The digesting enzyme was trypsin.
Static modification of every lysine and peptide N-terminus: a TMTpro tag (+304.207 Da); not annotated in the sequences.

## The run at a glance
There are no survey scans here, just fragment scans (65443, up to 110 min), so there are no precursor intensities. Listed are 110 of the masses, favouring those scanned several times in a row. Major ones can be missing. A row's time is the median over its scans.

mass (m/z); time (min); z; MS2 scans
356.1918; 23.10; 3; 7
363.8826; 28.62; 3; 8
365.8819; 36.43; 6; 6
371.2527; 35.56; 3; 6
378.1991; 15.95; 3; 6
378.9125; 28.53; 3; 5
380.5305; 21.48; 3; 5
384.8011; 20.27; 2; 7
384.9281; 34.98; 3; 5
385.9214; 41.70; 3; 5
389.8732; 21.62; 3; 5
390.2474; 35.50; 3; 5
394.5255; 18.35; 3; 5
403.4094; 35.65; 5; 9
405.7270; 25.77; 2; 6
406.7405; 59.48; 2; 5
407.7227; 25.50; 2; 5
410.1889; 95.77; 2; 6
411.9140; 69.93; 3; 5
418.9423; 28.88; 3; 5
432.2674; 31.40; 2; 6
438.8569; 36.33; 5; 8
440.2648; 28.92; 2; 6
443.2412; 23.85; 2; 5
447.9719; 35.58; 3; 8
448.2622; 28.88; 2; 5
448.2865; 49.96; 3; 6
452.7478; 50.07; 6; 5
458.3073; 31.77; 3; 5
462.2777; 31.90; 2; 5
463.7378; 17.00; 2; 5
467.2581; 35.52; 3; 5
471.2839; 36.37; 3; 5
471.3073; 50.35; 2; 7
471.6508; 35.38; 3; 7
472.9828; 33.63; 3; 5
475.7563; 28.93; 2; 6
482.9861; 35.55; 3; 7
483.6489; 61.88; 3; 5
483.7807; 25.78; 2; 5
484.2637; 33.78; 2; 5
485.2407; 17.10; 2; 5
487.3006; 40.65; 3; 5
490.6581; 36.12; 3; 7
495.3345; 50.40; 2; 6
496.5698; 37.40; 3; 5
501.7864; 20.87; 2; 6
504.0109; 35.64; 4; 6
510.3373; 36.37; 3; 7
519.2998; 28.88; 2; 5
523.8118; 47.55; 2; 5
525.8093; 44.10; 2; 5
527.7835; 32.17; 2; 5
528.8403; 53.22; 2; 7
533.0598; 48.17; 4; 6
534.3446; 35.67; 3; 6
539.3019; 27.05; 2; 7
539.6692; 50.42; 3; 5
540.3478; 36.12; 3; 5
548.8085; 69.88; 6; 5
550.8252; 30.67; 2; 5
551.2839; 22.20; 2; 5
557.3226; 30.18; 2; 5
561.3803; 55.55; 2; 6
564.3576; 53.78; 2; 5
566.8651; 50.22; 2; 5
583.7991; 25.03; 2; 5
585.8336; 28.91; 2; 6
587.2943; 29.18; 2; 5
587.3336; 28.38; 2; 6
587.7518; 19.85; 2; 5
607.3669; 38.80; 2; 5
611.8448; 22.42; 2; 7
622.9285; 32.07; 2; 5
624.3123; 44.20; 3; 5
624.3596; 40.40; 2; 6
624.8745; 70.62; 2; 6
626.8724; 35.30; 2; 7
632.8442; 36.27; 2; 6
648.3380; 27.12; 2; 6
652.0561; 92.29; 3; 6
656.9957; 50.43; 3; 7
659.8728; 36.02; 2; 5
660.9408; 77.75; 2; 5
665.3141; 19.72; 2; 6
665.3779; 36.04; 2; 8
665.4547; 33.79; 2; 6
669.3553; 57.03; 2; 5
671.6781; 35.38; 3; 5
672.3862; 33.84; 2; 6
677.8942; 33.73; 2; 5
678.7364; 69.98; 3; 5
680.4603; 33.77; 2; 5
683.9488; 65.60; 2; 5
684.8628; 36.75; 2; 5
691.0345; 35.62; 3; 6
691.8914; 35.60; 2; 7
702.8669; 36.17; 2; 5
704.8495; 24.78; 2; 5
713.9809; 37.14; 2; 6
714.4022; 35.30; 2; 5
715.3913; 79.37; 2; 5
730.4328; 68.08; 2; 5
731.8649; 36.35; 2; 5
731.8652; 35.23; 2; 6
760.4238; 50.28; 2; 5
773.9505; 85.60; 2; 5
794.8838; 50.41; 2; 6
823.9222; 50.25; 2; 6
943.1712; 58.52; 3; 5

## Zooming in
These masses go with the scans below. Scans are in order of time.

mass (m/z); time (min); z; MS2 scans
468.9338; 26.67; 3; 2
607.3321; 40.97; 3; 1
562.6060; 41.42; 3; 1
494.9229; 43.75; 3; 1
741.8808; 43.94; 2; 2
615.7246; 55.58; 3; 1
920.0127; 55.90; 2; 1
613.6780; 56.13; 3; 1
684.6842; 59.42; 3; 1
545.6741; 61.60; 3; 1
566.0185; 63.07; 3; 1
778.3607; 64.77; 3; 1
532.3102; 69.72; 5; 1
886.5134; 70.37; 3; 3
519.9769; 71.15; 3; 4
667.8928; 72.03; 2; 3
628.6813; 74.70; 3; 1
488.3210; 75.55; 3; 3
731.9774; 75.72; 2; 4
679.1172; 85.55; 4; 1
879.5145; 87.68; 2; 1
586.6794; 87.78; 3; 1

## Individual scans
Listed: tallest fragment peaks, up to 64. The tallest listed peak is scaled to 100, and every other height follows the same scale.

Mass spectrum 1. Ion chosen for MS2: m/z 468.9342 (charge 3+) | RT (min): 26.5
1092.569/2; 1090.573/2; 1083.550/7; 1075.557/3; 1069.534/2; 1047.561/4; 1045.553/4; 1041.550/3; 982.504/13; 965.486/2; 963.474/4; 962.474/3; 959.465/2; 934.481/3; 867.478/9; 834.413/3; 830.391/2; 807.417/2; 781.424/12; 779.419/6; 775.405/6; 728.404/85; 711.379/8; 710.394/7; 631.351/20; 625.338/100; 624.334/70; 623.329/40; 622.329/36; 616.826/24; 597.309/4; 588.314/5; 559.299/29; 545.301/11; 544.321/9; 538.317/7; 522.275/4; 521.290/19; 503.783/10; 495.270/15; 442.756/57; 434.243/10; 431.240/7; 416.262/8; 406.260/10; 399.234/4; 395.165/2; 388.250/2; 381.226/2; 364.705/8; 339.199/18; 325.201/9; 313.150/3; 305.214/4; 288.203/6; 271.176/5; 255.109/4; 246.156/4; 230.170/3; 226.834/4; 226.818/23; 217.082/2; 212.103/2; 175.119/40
Possible sequences:
* TDRPSQQLR (confident)
Peak labels: y1 (175.12) | y2 (288.20) | y3 (416.26) | y4 (544.32) | y5 (631.35) | y6 (728.40) | y6++ (364.71) | y7++ (442.76) | b1 (406.26) | b2 (521.29) | b3++ (339.20) | b5++ (431.24) | b6++ (495.27) | b7++ (559.30) | y2-NH3 (271.18) | y3-NH3 (399.23) | y6-H2O (710.39) | y6-NH3 (711.38) | y7-NH3 (867.48) | y7-NH3++ (434.24) | y8-NH3 (982.50) | PSQ internal (313.15) | cleaved tag (305.21)

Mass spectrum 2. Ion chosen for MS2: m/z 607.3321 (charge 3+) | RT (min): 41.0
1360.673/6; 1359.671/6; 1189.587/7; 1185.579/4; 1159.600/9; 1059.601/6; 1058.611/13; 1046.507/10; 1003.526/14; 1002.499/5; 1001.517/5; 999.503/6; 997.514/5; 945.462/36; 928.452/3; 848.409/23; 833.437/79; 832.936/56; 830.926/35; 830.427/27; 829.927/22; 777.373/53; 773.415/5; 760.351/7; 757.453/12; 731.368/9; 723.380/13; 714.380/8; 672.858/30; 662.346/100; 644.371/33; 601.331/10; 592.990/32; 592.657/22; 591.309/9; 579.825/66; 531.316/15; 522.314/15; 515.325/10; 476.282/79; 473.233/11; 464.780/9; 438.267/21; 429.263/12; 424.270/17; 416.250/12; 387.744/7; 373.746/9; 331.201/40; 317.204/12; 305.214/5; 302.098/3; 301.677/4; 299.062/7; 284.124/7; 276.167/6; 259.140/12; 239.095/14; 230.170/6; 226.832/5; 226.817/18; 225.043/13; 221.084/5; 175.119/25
Possible sequences:
* RAEITPAN(+0.98)ADTVTR (confident)
Peak labels: y1 (175.12) | y2 (276.17) | y4 (476.28) | y5 (591.31) | y6 (662.35) | y7 (777.37) | y8 (848.41) | y9 (945.46) | y9++ (473.23) | y10 (1046.51) | y11 (1159.60) | y13 (1359.67) | b3++ (331.20) | b4++ (387.74) | b5++ (438.27) | b7++ (522.31) | b8++ (579.83) | b10++ (672.86) | b11++ (723.38) | y2-NH3 (259.14) | y7-NH3 (760.35) | b2-NH3 (515.33) | b3-NH3 (644.37) | b4-NH3 (757.45) | b5-H2O++ (429.26) | b11-H2O++ (714.38) | precursor-H2O+++ (601.33) | PAN(+0.98) internal (284.12) | N(+0.98)AD internal (302.10) | cleaved tag (305.21) | y13 M+1 (1360.67)

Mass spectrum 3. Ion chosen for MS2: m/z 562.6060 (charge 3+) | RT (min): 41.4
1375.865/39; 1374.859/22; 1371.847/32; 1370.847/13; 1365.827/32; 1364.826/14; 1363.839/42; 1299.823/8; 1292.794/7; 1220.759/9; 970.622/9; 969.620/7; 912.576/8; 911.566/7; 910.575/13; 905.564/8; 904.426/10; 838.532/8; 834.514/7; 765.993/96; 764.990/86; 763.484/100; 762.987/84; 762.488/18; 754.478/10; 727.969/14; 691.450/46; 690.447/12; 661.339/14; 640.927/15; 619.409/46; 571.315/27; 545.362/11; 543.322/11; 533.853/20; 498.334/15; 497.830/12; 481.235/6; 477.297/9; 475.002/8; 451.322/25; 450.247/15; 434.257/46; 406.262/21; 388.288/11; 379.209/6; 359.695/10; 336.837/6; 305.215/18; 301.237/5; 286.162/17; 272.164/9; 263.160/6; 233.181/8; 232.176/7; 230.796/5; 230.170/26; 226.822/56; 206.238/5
Possible sequences:
* EHFNEM(+15.99)QAGFR (probable)
Peak labels: y3 (379.21) | y4 (450.25) | b1 (434.26) | b2 (571.32) | b2++ (286.16) | b3++ (359.70) | b5++ (481.24) | y6-CH4SO (661.34) | y8-CH4SO (904.43) | a1 (406.26) | a2 (543.32) | cleaved tag (305.22)

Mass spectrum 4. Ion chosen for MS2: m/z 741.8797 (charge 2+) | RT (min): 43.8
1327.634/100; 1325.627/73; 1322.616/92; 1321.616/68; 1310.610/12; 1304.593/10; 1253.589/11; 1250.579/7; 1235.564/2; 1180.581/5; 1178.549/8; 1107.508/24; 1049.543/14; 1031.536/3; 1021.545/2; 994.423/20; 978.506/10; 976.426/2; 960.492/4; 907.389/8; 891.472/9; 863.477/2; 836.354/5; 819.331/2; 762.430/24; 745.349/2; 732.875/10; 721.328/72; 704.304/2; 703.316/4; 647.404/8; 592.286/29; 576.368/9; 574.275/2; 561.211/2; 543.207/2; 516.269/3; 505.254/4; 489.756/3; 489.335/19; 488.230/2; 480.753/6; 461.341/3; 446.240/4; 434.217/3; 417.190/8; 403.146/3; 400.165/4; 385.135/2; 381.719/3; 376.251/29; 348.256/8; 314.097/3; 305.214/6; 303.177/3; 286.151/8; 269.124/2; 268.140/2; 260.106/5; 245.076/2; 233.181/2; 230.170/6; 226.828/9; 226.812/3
Possible sequences:
* AISADESAMQR (confident)
Peak labels: y2 (303.18) | y3 (434.22) | y4 (505.25) | y5 (592.29) | y6 (721.33) | y7 (836.35) | y8 (907.39) | y9 (994.42) | y10 (1107.51) | b1 (376.25) | b2 (489.34) | b3 (576.37) | b4 (647.40) | b5 (762.43) | b6 (891.47) | b7 (978.51) | b8 (1049.54) | b9 (1180.58) | y2-NH3 (286.15) | y3-NH3 (417.19) | y4-NH3 (488.23) | y5-H2O (574.28) | y6-H2O (703.32) | y6-NH3 (704.30) | y7-NH3 (819.33) | b7-H2O (960.49) | b8-H2O (1031.54) | a1 (348.26) | a2 (461.34) | a6 (863.48) | a8 (1021.55) | precursor-H2O++ (732.88) | DE internal (245.08) | MQ internal (260.11) | SADE internal (403.15) | cleaved tag (305.21)

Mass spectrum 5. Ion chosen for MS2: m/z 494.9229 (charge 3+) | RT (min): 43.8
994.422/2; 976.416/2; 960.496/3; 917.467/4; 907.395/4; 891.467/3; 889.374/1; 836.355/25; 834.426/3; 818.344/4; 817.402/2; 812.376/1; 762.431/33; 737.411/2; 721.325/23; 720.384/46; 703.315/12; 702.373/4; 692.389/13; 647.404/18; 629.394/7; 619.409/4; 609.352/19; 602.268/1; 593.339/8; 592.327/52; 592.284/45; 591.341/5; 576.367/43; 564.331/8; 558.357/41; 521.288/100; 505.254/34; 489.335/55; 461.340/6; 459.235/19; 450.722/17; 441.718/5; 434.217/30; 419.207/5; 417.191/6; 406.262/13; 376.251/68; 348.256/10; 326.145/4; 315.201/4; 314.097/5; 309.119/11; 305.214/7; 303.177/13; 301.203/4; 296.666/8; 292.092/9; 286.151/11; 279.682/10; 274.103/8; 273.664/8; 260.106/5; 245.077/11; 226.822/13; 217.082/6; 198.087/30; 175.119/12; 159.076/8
The same neutral mass as scan 4, in a different charge state and at about the same time. Recurring here: that scan's y2, y3, y4, y5, y6, y7, y8 and y9.
Possible sequences:
* AISADESAMQR (confident)
Peak labels: y1 (175.12) | y2 (303.18) | y3 (434.22) | y4 (505.25) | y5 (592.28) | y6 (721.33) | y7 (836.36) | y8 (907.40) | y9 (994.42) | b1 (376.25) | b2 (489.34) | b3 (576.37) | b4 (647.40) | b5 (762.43) | b6 (891.47) | y2-NH3 (286.15) | y3-NH3 (417.19) | y6-H2O (703.32) | y7-H2O (818.34) | y8-H2O (889.37) | y9-H2O (976.42) | b3-H2O (558.36) | b4-H2O (629.39) | b7-H2O (960.50) | a1 (348.26) | a2 (461.34) | a4 (619.41) | SA internal (159.08) | ES internal (217.08) | DE internal (245.08) | MQ internal (260.11) | SAD internal (274.10) | cleaved tag (305.21)

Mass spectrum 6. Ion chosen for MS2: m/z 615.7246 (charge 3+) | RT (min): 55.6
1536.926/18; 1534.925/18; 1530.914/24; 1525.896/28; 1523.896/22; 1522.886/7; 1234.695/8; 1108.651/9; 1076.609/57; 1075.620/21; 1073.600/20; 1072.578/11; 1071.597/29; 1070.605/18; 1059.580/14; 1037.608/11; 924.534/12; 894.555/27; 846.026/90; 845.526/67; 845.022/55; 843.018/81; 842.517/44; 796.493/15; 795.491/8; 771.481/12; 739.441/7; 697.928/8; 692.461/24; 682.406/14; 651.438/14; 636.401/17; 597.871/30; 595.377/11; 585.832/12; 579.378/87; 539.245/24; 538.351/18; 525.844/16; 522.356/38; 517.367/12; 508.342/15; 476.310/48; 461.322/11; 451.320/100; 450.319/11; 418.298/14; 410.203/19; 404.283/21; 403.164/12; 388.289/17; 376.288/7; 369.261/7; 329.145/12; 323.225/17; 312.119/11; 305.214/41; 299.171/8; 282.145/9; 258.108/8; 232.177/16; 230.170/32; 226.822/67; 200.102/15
Possible sequences:
* KALTGDLSK (likely)
Peak labels: y1 (451.32) | y2 (538.35) | y3 (651.44) | y6 (924.53) | y7 (1037.61) | y8 (1108.65) | b1++ (369.26) | b3++ (461.32) | b6++ (597.87) | b8++ (697.93) | cleaved tag (305.21)

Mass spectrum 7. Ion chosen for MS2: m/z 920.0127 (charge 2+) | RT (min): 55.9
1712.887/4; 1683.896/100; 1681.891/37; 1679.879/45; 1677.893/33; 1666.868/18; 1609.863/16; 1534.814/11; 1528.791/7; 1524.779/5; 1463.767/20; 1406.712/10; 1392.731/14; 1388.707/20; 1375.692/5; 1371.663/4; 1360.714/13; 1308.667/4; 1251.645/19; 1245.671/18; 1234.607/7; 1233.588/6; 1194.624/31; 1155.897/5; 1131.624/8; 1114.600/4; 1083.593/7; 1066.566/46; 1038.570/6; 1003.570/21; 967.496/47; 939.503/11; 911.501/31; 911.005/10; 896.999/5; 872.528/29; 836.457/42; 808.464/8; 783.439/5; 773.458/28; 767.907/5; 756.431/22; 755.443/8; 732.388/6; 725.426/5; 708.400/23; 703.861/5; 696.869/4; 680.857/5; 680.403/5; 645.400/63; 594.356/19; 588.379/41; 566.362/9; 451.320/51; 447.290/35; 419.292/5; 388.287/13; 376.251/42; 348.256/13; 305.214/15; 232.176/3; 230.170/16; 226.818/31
Possible sequences:
* AAFNQMVQGHK (confident)
Peak labels: y1 (451.32) | y2 (588.38) | y3 (645.40) | y4 (773.46) | y5 (872.53) | y6 (1003.57) | y7 (1131.62) | y8 (1245.67) | y9 (1392.73) | y9++ (696.87) | y10 (1463.77) | y10++ (732.39) | b1 (376.25) | b2 (447.29) | b3 (594.36) | b4 (708.40) | b5 (836.46) | b6 (967.50) | b7 (1066.57) | b8 (1194.62) | b9 (1251.65) | b10 (1388.71) | y4-H2O (755.44) | y4-NH3 (756.43) | y7-NH3 (1114.60) | b9-NH3 (1234.61) | b10-NH3 (1371.66) | a1 (348.26) | a2 (419.29) | a3 (566.36) | a4 (680.40) | a5 (808.46) | a6 (939.50) | a7 (1038.57) | a10 (1360.71) | precursor-H2O++ (911.01) | precursor-NH3++ (911.50) | cleaved tag (305.21)

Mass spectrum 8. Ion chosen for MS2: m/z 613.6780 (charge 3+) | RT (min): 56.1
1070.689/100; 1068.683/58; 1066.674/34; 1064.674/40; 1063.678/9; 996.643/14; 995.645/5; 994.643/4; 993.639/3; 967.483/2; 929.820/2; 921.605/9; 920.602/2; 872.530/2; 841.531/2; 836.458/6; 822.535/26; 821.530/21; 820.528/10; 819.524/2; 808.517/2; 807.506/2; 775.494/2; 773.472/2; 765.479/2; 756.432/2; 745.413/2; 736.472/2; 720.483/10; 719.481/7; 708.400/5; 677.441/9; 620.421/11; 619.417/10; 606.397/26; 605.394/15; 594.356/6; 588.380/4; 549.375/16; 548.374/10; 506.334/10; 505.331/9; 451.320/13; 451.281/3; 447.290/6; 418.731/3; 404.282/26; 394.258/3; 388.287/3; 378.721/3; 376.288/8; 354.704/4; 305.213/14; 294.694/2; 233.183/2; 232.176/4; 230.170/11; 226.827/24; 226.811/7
Same neutral mass as scan 7, in a different charge state and at about the same time. Shared peaks include scan 7's b2, b3, b4, b5, y1, y2 and y5.
Possible sequences:
* AAFNQMVQGHK (probable)
Peak labels: y1 (451.32) | y2 (588.38) | y2++ (294.69) | y5 (872.53) | b2 (447.29) | b3 (594.36) | b4 (708.40) | b5 (836.46) | y4-NH3 (756.43) | y4-NH3++ (378.72) | cleaved tag (305.21)

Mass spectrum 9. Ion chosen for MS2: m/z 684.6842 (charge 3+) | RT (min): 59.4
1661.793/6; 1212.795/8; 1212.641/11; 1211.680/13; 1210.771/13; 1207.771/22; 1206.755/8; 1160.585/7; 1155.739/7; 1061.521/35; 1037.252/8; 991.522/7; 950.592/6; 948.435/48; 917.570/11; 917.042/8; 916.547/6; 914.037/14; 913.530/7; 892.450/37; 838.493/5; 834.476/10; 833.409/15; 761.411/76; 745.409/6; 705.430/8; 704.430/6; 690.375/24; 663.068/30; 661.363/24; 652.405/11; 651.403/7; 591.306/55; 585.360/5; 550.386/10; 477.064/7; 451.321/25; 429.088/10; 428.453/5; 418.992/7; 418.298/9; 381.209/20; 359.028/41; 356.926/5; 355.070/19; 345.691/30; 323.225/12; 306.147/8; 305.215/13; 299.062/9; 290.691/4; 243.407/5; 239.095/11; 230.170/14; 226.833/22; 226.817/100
Possible sequences:
* GDNVAMVIN(+0.98)GDQGTISR (confident)
Peak labels: y6 (661.36) | y8 (833.41) | y9 (948.44) | y10 (1061.52) | y11 (1160.59) | b3 (591.31) | b4 (690.38) | b5 (761.41) | b6 (892.45) | b7 (991.52) | cleaved tag (305.22)

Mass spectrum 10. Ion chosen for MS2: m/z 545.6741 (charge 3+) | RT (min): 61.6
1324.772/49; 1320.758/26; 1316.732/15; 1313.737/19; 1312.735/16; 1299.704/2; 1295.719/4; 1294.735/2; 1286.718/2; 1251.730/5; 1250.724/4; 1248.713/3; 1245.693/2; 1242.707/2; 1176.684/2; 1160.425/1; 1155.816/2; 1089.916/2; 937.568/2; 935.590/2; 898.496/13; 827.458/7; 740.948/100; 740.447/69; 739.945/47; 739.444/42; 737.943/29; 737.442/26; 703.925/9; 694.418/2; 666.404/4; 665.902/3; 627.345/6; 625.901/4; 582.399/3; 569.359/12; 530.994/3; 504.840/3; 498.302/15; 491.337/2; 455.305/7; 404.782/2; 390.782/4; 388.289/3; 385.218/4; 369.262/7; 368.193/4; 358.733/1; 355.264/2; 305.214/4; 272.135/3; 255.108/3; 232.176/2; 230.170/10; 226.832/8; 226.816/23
Possible sequences:
* KATVELLN(-17.03)R (possible)
Peak labels: y2 (272.14) | y3 (385.22) | y4 (498.30) | y5 (627.35) | y7 (827.46) | y8 (898.50) | b1++ (369.26) | b2++ (404.78) | b3++ (455.31) | b4++ (504.84) | b5++ (569.36) | b6++ (625.90) | y2-NH3 (255.11) | y3-NH3 (368.19) | cleaved tag (305.21)

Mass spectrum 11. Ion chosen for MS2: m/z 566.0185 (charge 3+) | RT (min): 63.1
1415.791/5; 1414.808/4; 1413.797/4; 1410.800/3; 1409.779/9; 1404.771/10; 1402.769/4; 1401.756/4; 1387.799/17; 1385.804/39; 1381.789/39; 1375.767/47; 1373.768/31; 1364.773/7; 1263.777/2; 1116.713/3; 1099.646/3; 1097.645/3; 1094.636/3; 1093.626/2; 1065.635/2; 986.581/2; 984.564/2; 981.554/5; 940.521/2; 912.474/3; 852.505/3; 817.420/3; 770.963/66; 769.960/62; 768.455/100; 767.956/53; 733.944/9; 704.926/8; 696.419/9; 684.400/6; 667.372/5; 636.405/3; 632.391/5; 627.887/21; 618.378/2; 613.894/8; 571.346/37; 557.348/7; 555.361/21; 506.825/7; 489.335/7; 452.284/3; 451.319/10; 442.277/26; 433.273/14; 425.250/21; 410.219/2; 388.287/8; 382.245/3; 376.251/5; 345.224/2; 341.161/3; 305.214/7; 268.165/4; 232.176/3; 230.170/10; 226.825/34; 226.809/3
Possible sequences:
* QFKEIPGLR (confident)
Peak labels: y3 (345.22) | y4 (442.28) | y5 (555.36) | y6 (684.40) | y7 (1116.71) | y8 (1263.78) | y8++ (632.39) | b1 (433.27) | b3++ (506.83) | b4++ (571.35) | b5++ (627.89) | b7++ (704.93) | y4-NH3 (425.25) | y6-NH3 (667.37) | b7-NH3++ (696.42) | IPG internal (268.17) | cleaved tag (305.21)

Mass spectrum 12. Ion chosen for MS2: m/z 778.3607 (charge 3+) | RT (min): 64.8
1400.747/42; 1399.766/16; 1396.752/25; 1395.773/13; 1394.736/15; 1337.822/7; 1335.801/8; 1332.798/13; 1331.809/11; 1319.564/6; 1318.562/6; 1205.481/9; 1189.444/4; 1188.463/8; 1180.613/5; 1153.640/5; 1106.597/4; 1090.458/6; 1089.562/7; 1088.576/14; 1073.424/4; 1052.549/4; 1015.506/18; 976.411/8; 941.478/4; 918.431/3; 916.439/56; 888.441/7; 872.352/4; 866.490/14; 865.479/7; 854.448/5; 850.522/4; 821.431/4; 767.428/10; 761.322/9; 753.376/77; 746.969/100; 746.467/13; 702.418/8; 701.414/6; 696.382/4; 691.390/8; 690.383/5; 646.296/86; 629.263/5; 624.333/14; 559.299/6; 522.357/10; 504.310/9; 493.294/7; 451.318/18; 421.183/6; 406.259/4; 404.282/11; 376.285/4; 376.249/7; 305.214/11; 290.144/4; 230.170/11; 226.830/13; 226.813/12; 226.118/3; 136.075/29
Possible sequences:
* TSMEYVLDNSQDPQMDR (confident)
Peak labels: y2 (290.14) | y3 (421.18) | y5 (646.30) | y6 (761.32) | y8 (976.41) | y9 (1090.46) | y10 (1205.48) | y11 (1318.56) | b1 (406.26) | b2 (493.29) | b3 (624.33) | b4 (753.38) | b5 (916.44) | b6 (1015.51) | y5-NH3 (629.26) | y7-NH3 (872.35) | y9-NH3 (1073.42) | y10-NH3 (1188.46) | a5 (888.44) | PQ internal (226.12) | immonium Y (136.08) | cleaved tag (305.21) | y11 M+1 (1319.56)

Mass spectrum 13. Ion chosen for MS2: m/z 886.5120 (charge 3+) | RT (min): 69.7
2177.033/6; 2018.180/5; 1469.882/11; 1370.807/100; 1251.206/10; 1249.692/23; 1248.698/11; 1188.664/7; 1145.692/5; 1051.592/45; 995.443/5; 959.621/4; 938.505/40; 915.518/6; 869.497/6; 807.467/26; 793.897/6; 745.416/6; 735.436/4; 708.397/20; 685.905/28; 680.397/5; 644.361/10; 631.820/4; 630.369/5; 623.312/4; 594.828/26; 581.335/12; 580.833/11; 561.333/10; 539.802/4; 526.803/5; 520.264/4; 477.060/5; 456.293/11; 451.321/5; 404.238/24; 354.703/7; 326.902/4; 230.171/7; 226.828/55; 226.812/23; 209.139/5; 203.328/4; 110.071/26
Possible sequences:
* AGQFVMLHVPQGEAKPALR (confident)
Peak labels: y4 (456.29) | y6 (959.62) | y8 (1145.69) | y10 (1370.81) | y10++ (685.91) | y11 (1469.88) | y11++ (735.44) | b3 (561.33) | b4 (708.40) | b5 (807.47) | b6 (938.51) | b7 (1051.59) | b8++ (594.83) | b9++ (644.36) | PQGEAK internal (915.52) | immonium H (110.07)

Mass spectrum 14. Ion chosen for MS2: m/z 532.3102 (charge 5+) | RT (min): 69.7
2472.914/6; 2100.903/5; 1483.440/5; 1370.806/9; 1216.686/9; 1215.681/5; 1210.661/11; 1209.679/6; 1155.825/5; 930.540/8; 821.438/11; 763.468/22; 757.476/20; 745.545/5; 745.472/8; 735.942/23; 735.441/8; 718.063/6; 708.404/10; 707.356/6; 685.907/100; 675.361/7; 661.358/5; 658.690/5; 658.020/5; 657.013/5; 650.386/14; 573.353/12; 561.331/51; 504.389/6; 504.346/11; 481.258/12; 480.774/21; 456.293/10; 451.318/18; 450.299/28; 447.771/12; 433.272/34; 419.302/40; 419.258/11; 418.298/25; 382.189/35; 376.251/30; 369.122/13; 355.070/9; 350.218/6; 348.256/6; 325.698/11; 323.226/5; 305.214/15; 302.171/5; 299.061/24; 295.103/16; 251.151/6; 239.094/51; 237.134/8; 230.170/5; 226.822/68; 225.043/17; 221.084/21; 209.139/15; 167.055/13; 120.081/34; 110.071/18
Same neutral mass as scan 13, at another charge and at about the same time. The peaks in common include that scan's b3, b4, y4, y10, y10++ and y11++.
Possible sequences:
* AGQFVMLHVPQGEAKPALR (probable)
Peak labels: y4 (456.29) | y8++ (573.35) | y10 (1370.81) | y10++ (685.91) | y11++ (735.44) | b1 (376.25) | b2 (433.27) | b3 (561.33) | b4 (708.40) | a1 (348.26) | LHV internal (350.22) | MLH internal (382.19) | VMLH internal (481.26) | immonium H (110.07) | immonium F (120.08) | cleaved tag (305.21)

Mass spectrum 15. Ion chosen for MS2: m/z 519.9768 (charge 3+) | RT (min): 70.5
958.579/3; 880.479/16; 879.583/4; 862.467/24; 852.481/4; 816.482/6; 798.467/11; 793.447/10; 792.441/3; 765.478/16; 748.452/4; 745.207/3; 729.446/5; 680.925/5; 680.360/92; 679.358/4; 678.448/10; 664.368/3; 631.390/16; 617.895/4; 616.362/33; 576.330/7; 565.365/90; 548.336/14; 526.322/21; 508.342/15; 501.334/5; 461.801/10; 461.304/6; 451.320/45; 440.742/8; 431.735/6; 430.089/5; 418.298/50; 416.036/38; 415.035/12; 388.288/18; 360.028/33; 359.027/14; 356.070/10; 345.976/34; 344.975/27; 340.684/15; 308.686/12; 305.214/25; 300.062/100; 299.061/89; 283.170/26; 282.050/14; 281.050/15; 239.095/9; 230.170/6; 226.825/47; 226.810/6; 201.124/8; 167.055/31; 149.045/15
Possible sequences:
* LM(+15.99)DLSINK (confident)
Peak labels: y1 (451.32) | y2 (565.37) | y3 (678.45) | y4 (765.48) | b1 (418.30) | b3 (680.36) | b4 (793.45) | b5 (880.48) | y2-NH3 (548.34) | y4-NH3 (748.45) | b2-CH4SO (501.33) | b3-CH4SO (616.36) | b4-CH4SO (729.45) | b5-CH4SO (816.48) | b5-H2O (862.47) | a5 (852.48) | cleaved tag (305.21)

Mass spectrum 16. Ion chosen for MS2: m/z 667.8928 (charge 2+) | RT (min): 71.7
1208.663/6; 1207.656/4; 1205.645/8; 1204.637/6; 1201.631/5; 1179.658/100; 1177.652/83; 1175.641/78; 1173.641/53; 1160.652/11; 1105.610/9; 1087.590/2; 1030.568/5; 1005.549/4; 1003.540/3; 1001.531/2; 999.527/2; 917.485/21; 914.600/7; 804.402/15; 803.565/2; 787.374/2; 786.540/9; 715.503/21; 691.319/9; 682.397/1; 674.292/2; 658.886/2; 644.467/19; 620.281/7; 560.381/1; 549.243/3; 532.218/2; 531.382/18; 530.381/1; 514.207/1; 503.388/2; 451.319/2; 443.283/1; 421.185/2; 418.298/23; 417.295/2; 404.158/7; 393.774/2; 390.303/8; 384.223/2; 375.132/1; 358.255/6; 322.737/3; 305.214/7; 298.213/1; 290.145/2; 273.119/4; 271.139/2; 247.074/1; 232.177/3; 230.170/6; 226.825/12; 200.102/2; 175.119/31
Possible sequences:
* LILAAQMDR (confident)
Peak labels: y1 (175.12) | y2 (290.15) | y3 (421.19) | y4 (549.24) | y5 (620.28) | y6 (691.32) | y7 (804.40) | y8 (917.49) | b1 (418.30) | b2 (531.38) | b3 (644.47) | b4 (715.50) | b5 (786.54) | b6 (914.60) | y2-NH3 (273.12) | y3-NH3 (404.16) | y4-NH3 (532.22) | y6-NH3 (674.29) | y7-NH3 (787.37) | a1 (390.30) | a2 (503.39) | precursor-H2O++ (658.89) | AAQ internal (271.14) | ILA internal (298.21) | QMD internal (375.13) | LAAQ internal (384.22) | cleaved tag (305.21)

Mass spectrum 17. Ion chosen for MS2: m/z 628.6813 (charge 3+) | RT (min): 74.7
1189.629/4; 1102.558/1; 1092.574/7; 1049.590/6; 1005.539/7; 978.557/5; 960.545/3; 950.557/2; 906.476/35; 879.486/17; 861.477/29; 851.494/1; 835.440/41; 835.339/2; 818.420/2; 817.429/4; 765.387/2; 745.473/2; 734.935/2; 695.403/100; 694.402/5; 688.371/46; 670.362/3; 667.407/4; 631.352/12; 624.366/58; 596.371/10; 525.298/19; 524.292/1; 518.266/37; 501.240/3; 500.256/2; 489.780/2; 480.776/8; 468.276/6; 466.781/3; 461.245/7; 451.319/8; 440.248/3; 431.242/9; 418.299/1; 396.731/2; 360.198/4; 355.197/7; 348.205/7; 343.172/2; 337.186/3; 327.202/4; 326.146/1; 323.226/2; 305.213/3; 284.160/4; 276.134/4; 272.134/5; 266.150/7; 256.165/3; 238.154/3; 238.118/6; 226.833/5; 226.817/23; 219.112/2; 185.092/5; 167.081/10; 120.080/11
Possible sequences:
* YGVAPSVAFGLGTANR (confident)
Peak labels: y3 (360.20) | y4 (461.25) | y5 (518.27) | y6 (631.35) | y7 (688.37) | y8 (835.44) | y9 (906.48) | y10 (1005.54) | y11 (1092.57) | y12 (1189.63) | b1 (468.28) | b2 (525.30) | b3 (624.37) | b4 (695.40) | b6 (879.49) | b7 (978.56) | b8 (1049.59) | y2-NH3 (272.13) | y3-NH3 (343.17) | y5-H2O (500.26) | y5-NH3 (501.24) | y7-H2O (670.36) | y8-H2O (817.43) | y8-NH3 (818.42) | b6-H2O (861.48) | b7-H2O (960.55) | a3 (596.37) | a4 (667.41) | a6 (851.49) | a7 (950.56) | PS-H2O internal (167.08) | PS internal (185.09) | AF internal (219.11) | PSV-H2O internal (266.15) | AFG internal (276.13) | PSV internal (284.16) | VAPS internal (355.20) | immonium F (120.08) | cleaved tag (305.21)

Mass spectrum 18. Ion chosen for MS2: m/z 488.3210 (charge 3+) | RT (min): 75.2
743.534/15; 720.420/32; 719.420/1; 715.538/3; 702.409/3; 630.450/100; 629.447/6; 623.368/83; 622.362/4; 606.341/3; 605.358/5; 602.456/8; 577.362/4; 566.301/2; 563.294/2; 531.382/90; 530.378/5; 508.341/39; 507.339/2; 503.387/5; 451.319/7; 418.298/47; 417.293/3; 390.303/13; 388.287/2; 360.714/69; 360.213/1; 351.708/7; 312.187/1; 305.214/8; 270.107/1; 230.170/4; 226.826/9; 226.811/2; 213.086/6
Possible sequences:
* IIVIPN(+0.98)GK (confident)
Peak labels: y1 (451.32) | y2 (508.34) | y3 (623.37) | y3++ (312.19) | y4 (720.42) | y4++ (360.71) | b1 (418.30) | b2 (531.38) | b3 (630.45) | b4 (743.53) | y3-H2O (605.36) | y3-NH3 (606.34) | y4-H2O (702.41) | a1 (390.30) | a2 (503.39) | a3 (602.46) | a4 (715.54) | PN(+0.98) internal (213.09) | PN(+0.98)G internal (270.11) | cleaved tag (305.21)

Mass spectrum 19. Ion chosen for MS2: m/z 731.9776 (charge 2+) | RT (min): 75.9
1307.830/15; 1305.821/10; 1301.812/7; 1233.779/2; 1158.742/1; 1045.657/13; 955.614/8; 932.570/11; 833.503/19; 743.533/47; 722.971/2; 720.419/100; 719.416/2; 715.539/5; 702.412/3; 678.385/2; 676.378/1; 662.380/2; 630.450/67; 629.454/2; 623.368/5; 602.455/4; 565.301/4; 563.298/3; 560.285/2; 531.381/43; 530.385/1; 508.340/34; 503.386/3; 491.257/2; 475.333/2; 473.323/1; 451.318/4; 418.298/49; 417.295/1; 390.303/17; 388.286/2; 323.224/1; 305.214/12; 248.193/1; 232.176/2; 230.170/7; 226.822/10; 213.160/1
The same neutral mass as scan 18, at another charge. The peaks in common include that scan's b1, b2, b3, b4, y1, y2, y3 and y4.
Possible sequences:
* IIVIPN(+0.98)GK (confident)
Peak labels: y1 (451.32) | y2 (508.34) | y3 (623.37) | y4 (720.42) | y5 (833.50) | y6 (932.57) | y7 (1045.66) | b1 (418.30) | b2 (531.38) | b3 (630.45) | b4 (743.53) | b6 (955.61) | y4-H2O (702.41) | a1 (390.30) | a2 (503.39) | a3 (602.46) | a4 (715.54) | precursor-H2O++ (722.97) | IV internal (213.16) | cleaved tag (305.21)

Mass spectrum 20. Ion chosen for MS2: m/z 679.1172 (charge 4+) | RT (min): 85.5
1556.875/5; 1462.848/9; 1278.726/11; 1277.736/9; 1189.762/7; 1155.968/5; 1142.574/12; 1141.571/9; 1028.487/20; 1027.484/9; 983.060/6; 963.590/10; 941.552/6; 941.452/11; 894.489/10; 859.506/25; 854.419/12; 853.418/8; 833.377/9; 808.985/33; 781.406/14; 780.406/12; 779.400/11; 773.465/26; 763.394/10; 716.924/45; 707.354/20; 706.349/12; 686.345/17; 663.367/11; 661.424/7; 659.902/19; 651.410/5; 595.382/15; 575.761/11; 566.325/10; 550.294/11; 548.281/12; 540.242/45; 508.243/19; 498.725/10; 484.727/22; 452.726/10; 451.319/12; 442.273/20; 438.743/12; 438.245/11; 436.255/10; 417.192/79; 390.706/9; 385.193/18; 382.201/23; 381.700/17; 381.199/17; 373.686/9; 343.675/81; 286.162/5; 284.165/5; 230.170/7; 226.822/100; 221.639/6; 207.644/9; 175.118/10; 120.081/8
Possible sequences:
* HEDM(+15.99)YTAINELINKLER (confident)
Peak labels: y1 (175.12) | y5 (963.59) | y7 (1189.76) | y7++ (595.38) | y8++ (659.90) | y9++ (716.92) | y10++ (773.47) | y11++ (808.99) | y12++ (859.51) | b1 (442.27) | b1++ (221.64) | b2++ (286.16) | b3 (686.35) | b3++ (343.68) | b4 (833.38) | b4++ (417.19) | b5++ (498.73) | b6-H2O++ (540.24) | b7-H2O++ (575.76)
Apparently also in the isolation window: MNQTLLSSFGTPFER [z=3] - y4 (548.28) | b2 (550.29) | y6 (706.35) | b4 (779.40) | y7 (853.42) | y9 (1027.48)

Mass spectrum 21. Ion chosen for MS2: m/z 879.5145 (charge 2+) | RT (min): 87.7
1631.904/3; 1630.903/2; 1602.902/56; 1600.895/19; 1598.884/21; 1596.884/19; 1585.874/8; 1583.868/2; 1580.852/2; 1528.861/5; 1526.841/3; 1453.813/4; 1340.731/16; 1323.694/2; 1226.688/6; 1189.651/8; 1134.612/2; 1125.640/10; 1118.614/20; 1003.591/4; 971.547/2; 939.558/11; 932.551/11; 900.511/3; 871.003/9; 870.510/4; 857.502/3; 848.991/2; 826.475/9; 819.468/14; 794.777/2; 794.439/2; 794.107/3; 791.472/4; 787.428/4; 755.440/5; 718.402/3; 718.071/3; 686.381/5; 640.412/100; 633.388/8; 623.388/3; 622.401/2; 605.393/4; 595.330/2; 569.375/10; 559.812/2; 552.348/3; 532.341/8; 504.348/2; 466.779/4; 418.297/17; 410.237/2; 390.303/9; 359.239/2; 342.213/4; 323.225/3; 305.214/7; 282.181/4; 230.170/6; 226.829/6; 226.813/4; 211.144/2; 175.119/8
Possible sequences:
* LNTWIADAPIALR (confident)
Peak labels: y1 (175.12) | y3 (359.24) | y5 (569.38) | y6 (640.41) | y7 (755.44) | y8 (826.48) | y9 (939.56) | y10 (1125.64) | y11 (1226.69) | y12 (1340.73) | b1 (418.30) | b2 (532.34) | b3 (633.39) | b4 (819.47) | b5 (932.55) | b6 (1003.59) | b7 (1118.61) | b8 (1189.65) | y3-NH3 (342.21) | y5-NH3 (552.35) | y6-NH3 (623.39) | y12-NH3 (1323.69) | a1 (390.30) | a2 (504.35) | a3 (605.39) | a4 (791.47) | precursor-H2O++ (870.51) | precursor-NH3++ (871.00) | PI internal (211.14) | API internal (282.18) | cleaved tag (305.21)

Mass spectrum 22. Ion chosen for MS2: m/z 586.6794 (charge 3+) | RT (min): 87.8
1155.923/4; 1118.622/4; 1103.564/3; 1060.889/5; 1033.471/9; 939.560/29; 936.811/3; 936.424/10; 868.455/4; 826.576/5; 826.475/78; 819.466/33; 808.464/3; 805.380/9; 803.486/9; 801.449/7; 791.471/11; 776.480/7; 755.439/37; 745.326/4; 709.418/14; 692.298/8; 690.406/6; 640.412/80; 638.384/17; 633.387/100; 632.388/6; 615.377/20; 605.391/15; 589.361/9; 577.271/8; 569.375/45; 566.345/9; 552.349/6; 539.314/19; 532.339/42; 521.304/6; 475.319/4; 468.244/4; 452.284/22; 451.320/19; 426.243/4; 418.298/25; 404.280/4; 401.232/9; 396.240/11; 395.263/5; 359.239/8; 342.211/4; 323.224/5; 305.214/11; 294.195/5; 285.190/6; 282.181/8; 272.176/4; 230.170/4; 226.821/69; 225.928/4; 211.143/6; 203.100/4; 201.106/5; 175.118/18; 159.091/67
The same neutral mass as scan 21, at another charge and at about the same time. The peaks in common include that scan's b7, y1, y3, y5, y6, y7, y8 and y9.
Possible sequences:
* LNTWIADAPIALR (confident)
Peak labels: y1 (175.12) | y3 (359.24) | y5 (569.38) | y5++ (285.19) | y6 (640.41) | y7 (755.44) | y8 (826.48) | y9 (939.56) | b1 (418.30) | b2 (532.34) | b3 (633.39) | b4 (819.47) | b7 (1118.62) | y3-NH3 (342.21) | y5-NH3 (552.35) | y8-H2O (808.46) | b3-H2O (615.38) | b4-H2O (801.45) | a3 (605.39) | a4 (791.47) | PI internal (211.14) | API internal (282.18) | PIAL internal (395.26) | immonium W (159.09) | cleaved tag (305.21)

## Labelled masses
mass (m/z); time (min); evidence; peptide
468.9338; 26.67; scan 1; TDRPSQQLR
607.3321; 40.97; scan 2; RAEITPAN(+0.98)ADTVTR
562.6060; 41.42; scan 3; EHFNEM(+15.99)QAGFR
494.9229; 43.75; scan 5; AISADESAMQR
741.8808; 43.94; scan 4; AISADESAMQR
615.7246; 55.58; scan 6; KALTGDLSK (uncertain)
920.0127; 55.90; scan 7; AAFNQMVQGHK
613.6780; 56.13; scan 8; AAFNQMVQGHK
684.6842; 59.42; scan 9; GDNVAMVIN(+0.98)GDQGTISR
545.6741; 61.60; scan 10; KATVELLN(-17.03)R (only a guess)
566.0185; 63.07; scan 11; QFKEIPGLR
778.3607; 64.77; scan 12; TSMEYVLDNSQDPQMDR
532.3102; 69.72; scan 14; AGQFVMLHVPQGEAKPALR
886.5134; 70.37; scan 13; AGQFVMLHVPQGEAKPALR
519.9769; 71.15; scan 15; LM(+15.99)DLSINK
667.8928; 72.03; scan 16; LILAAQMDR
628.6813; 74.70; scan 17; YGVAPSVAFGLGTANR
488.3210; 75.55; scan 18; IIVIPN(+0.98)GK
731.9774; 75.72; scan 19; IIVIPN(+0.98)GK
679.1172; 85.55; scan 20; HEDM(+15.99)YTAINELINKLER
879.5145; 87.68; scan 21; LNTWIADAPIALR
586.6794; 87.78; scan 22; LNTWIADAPIALR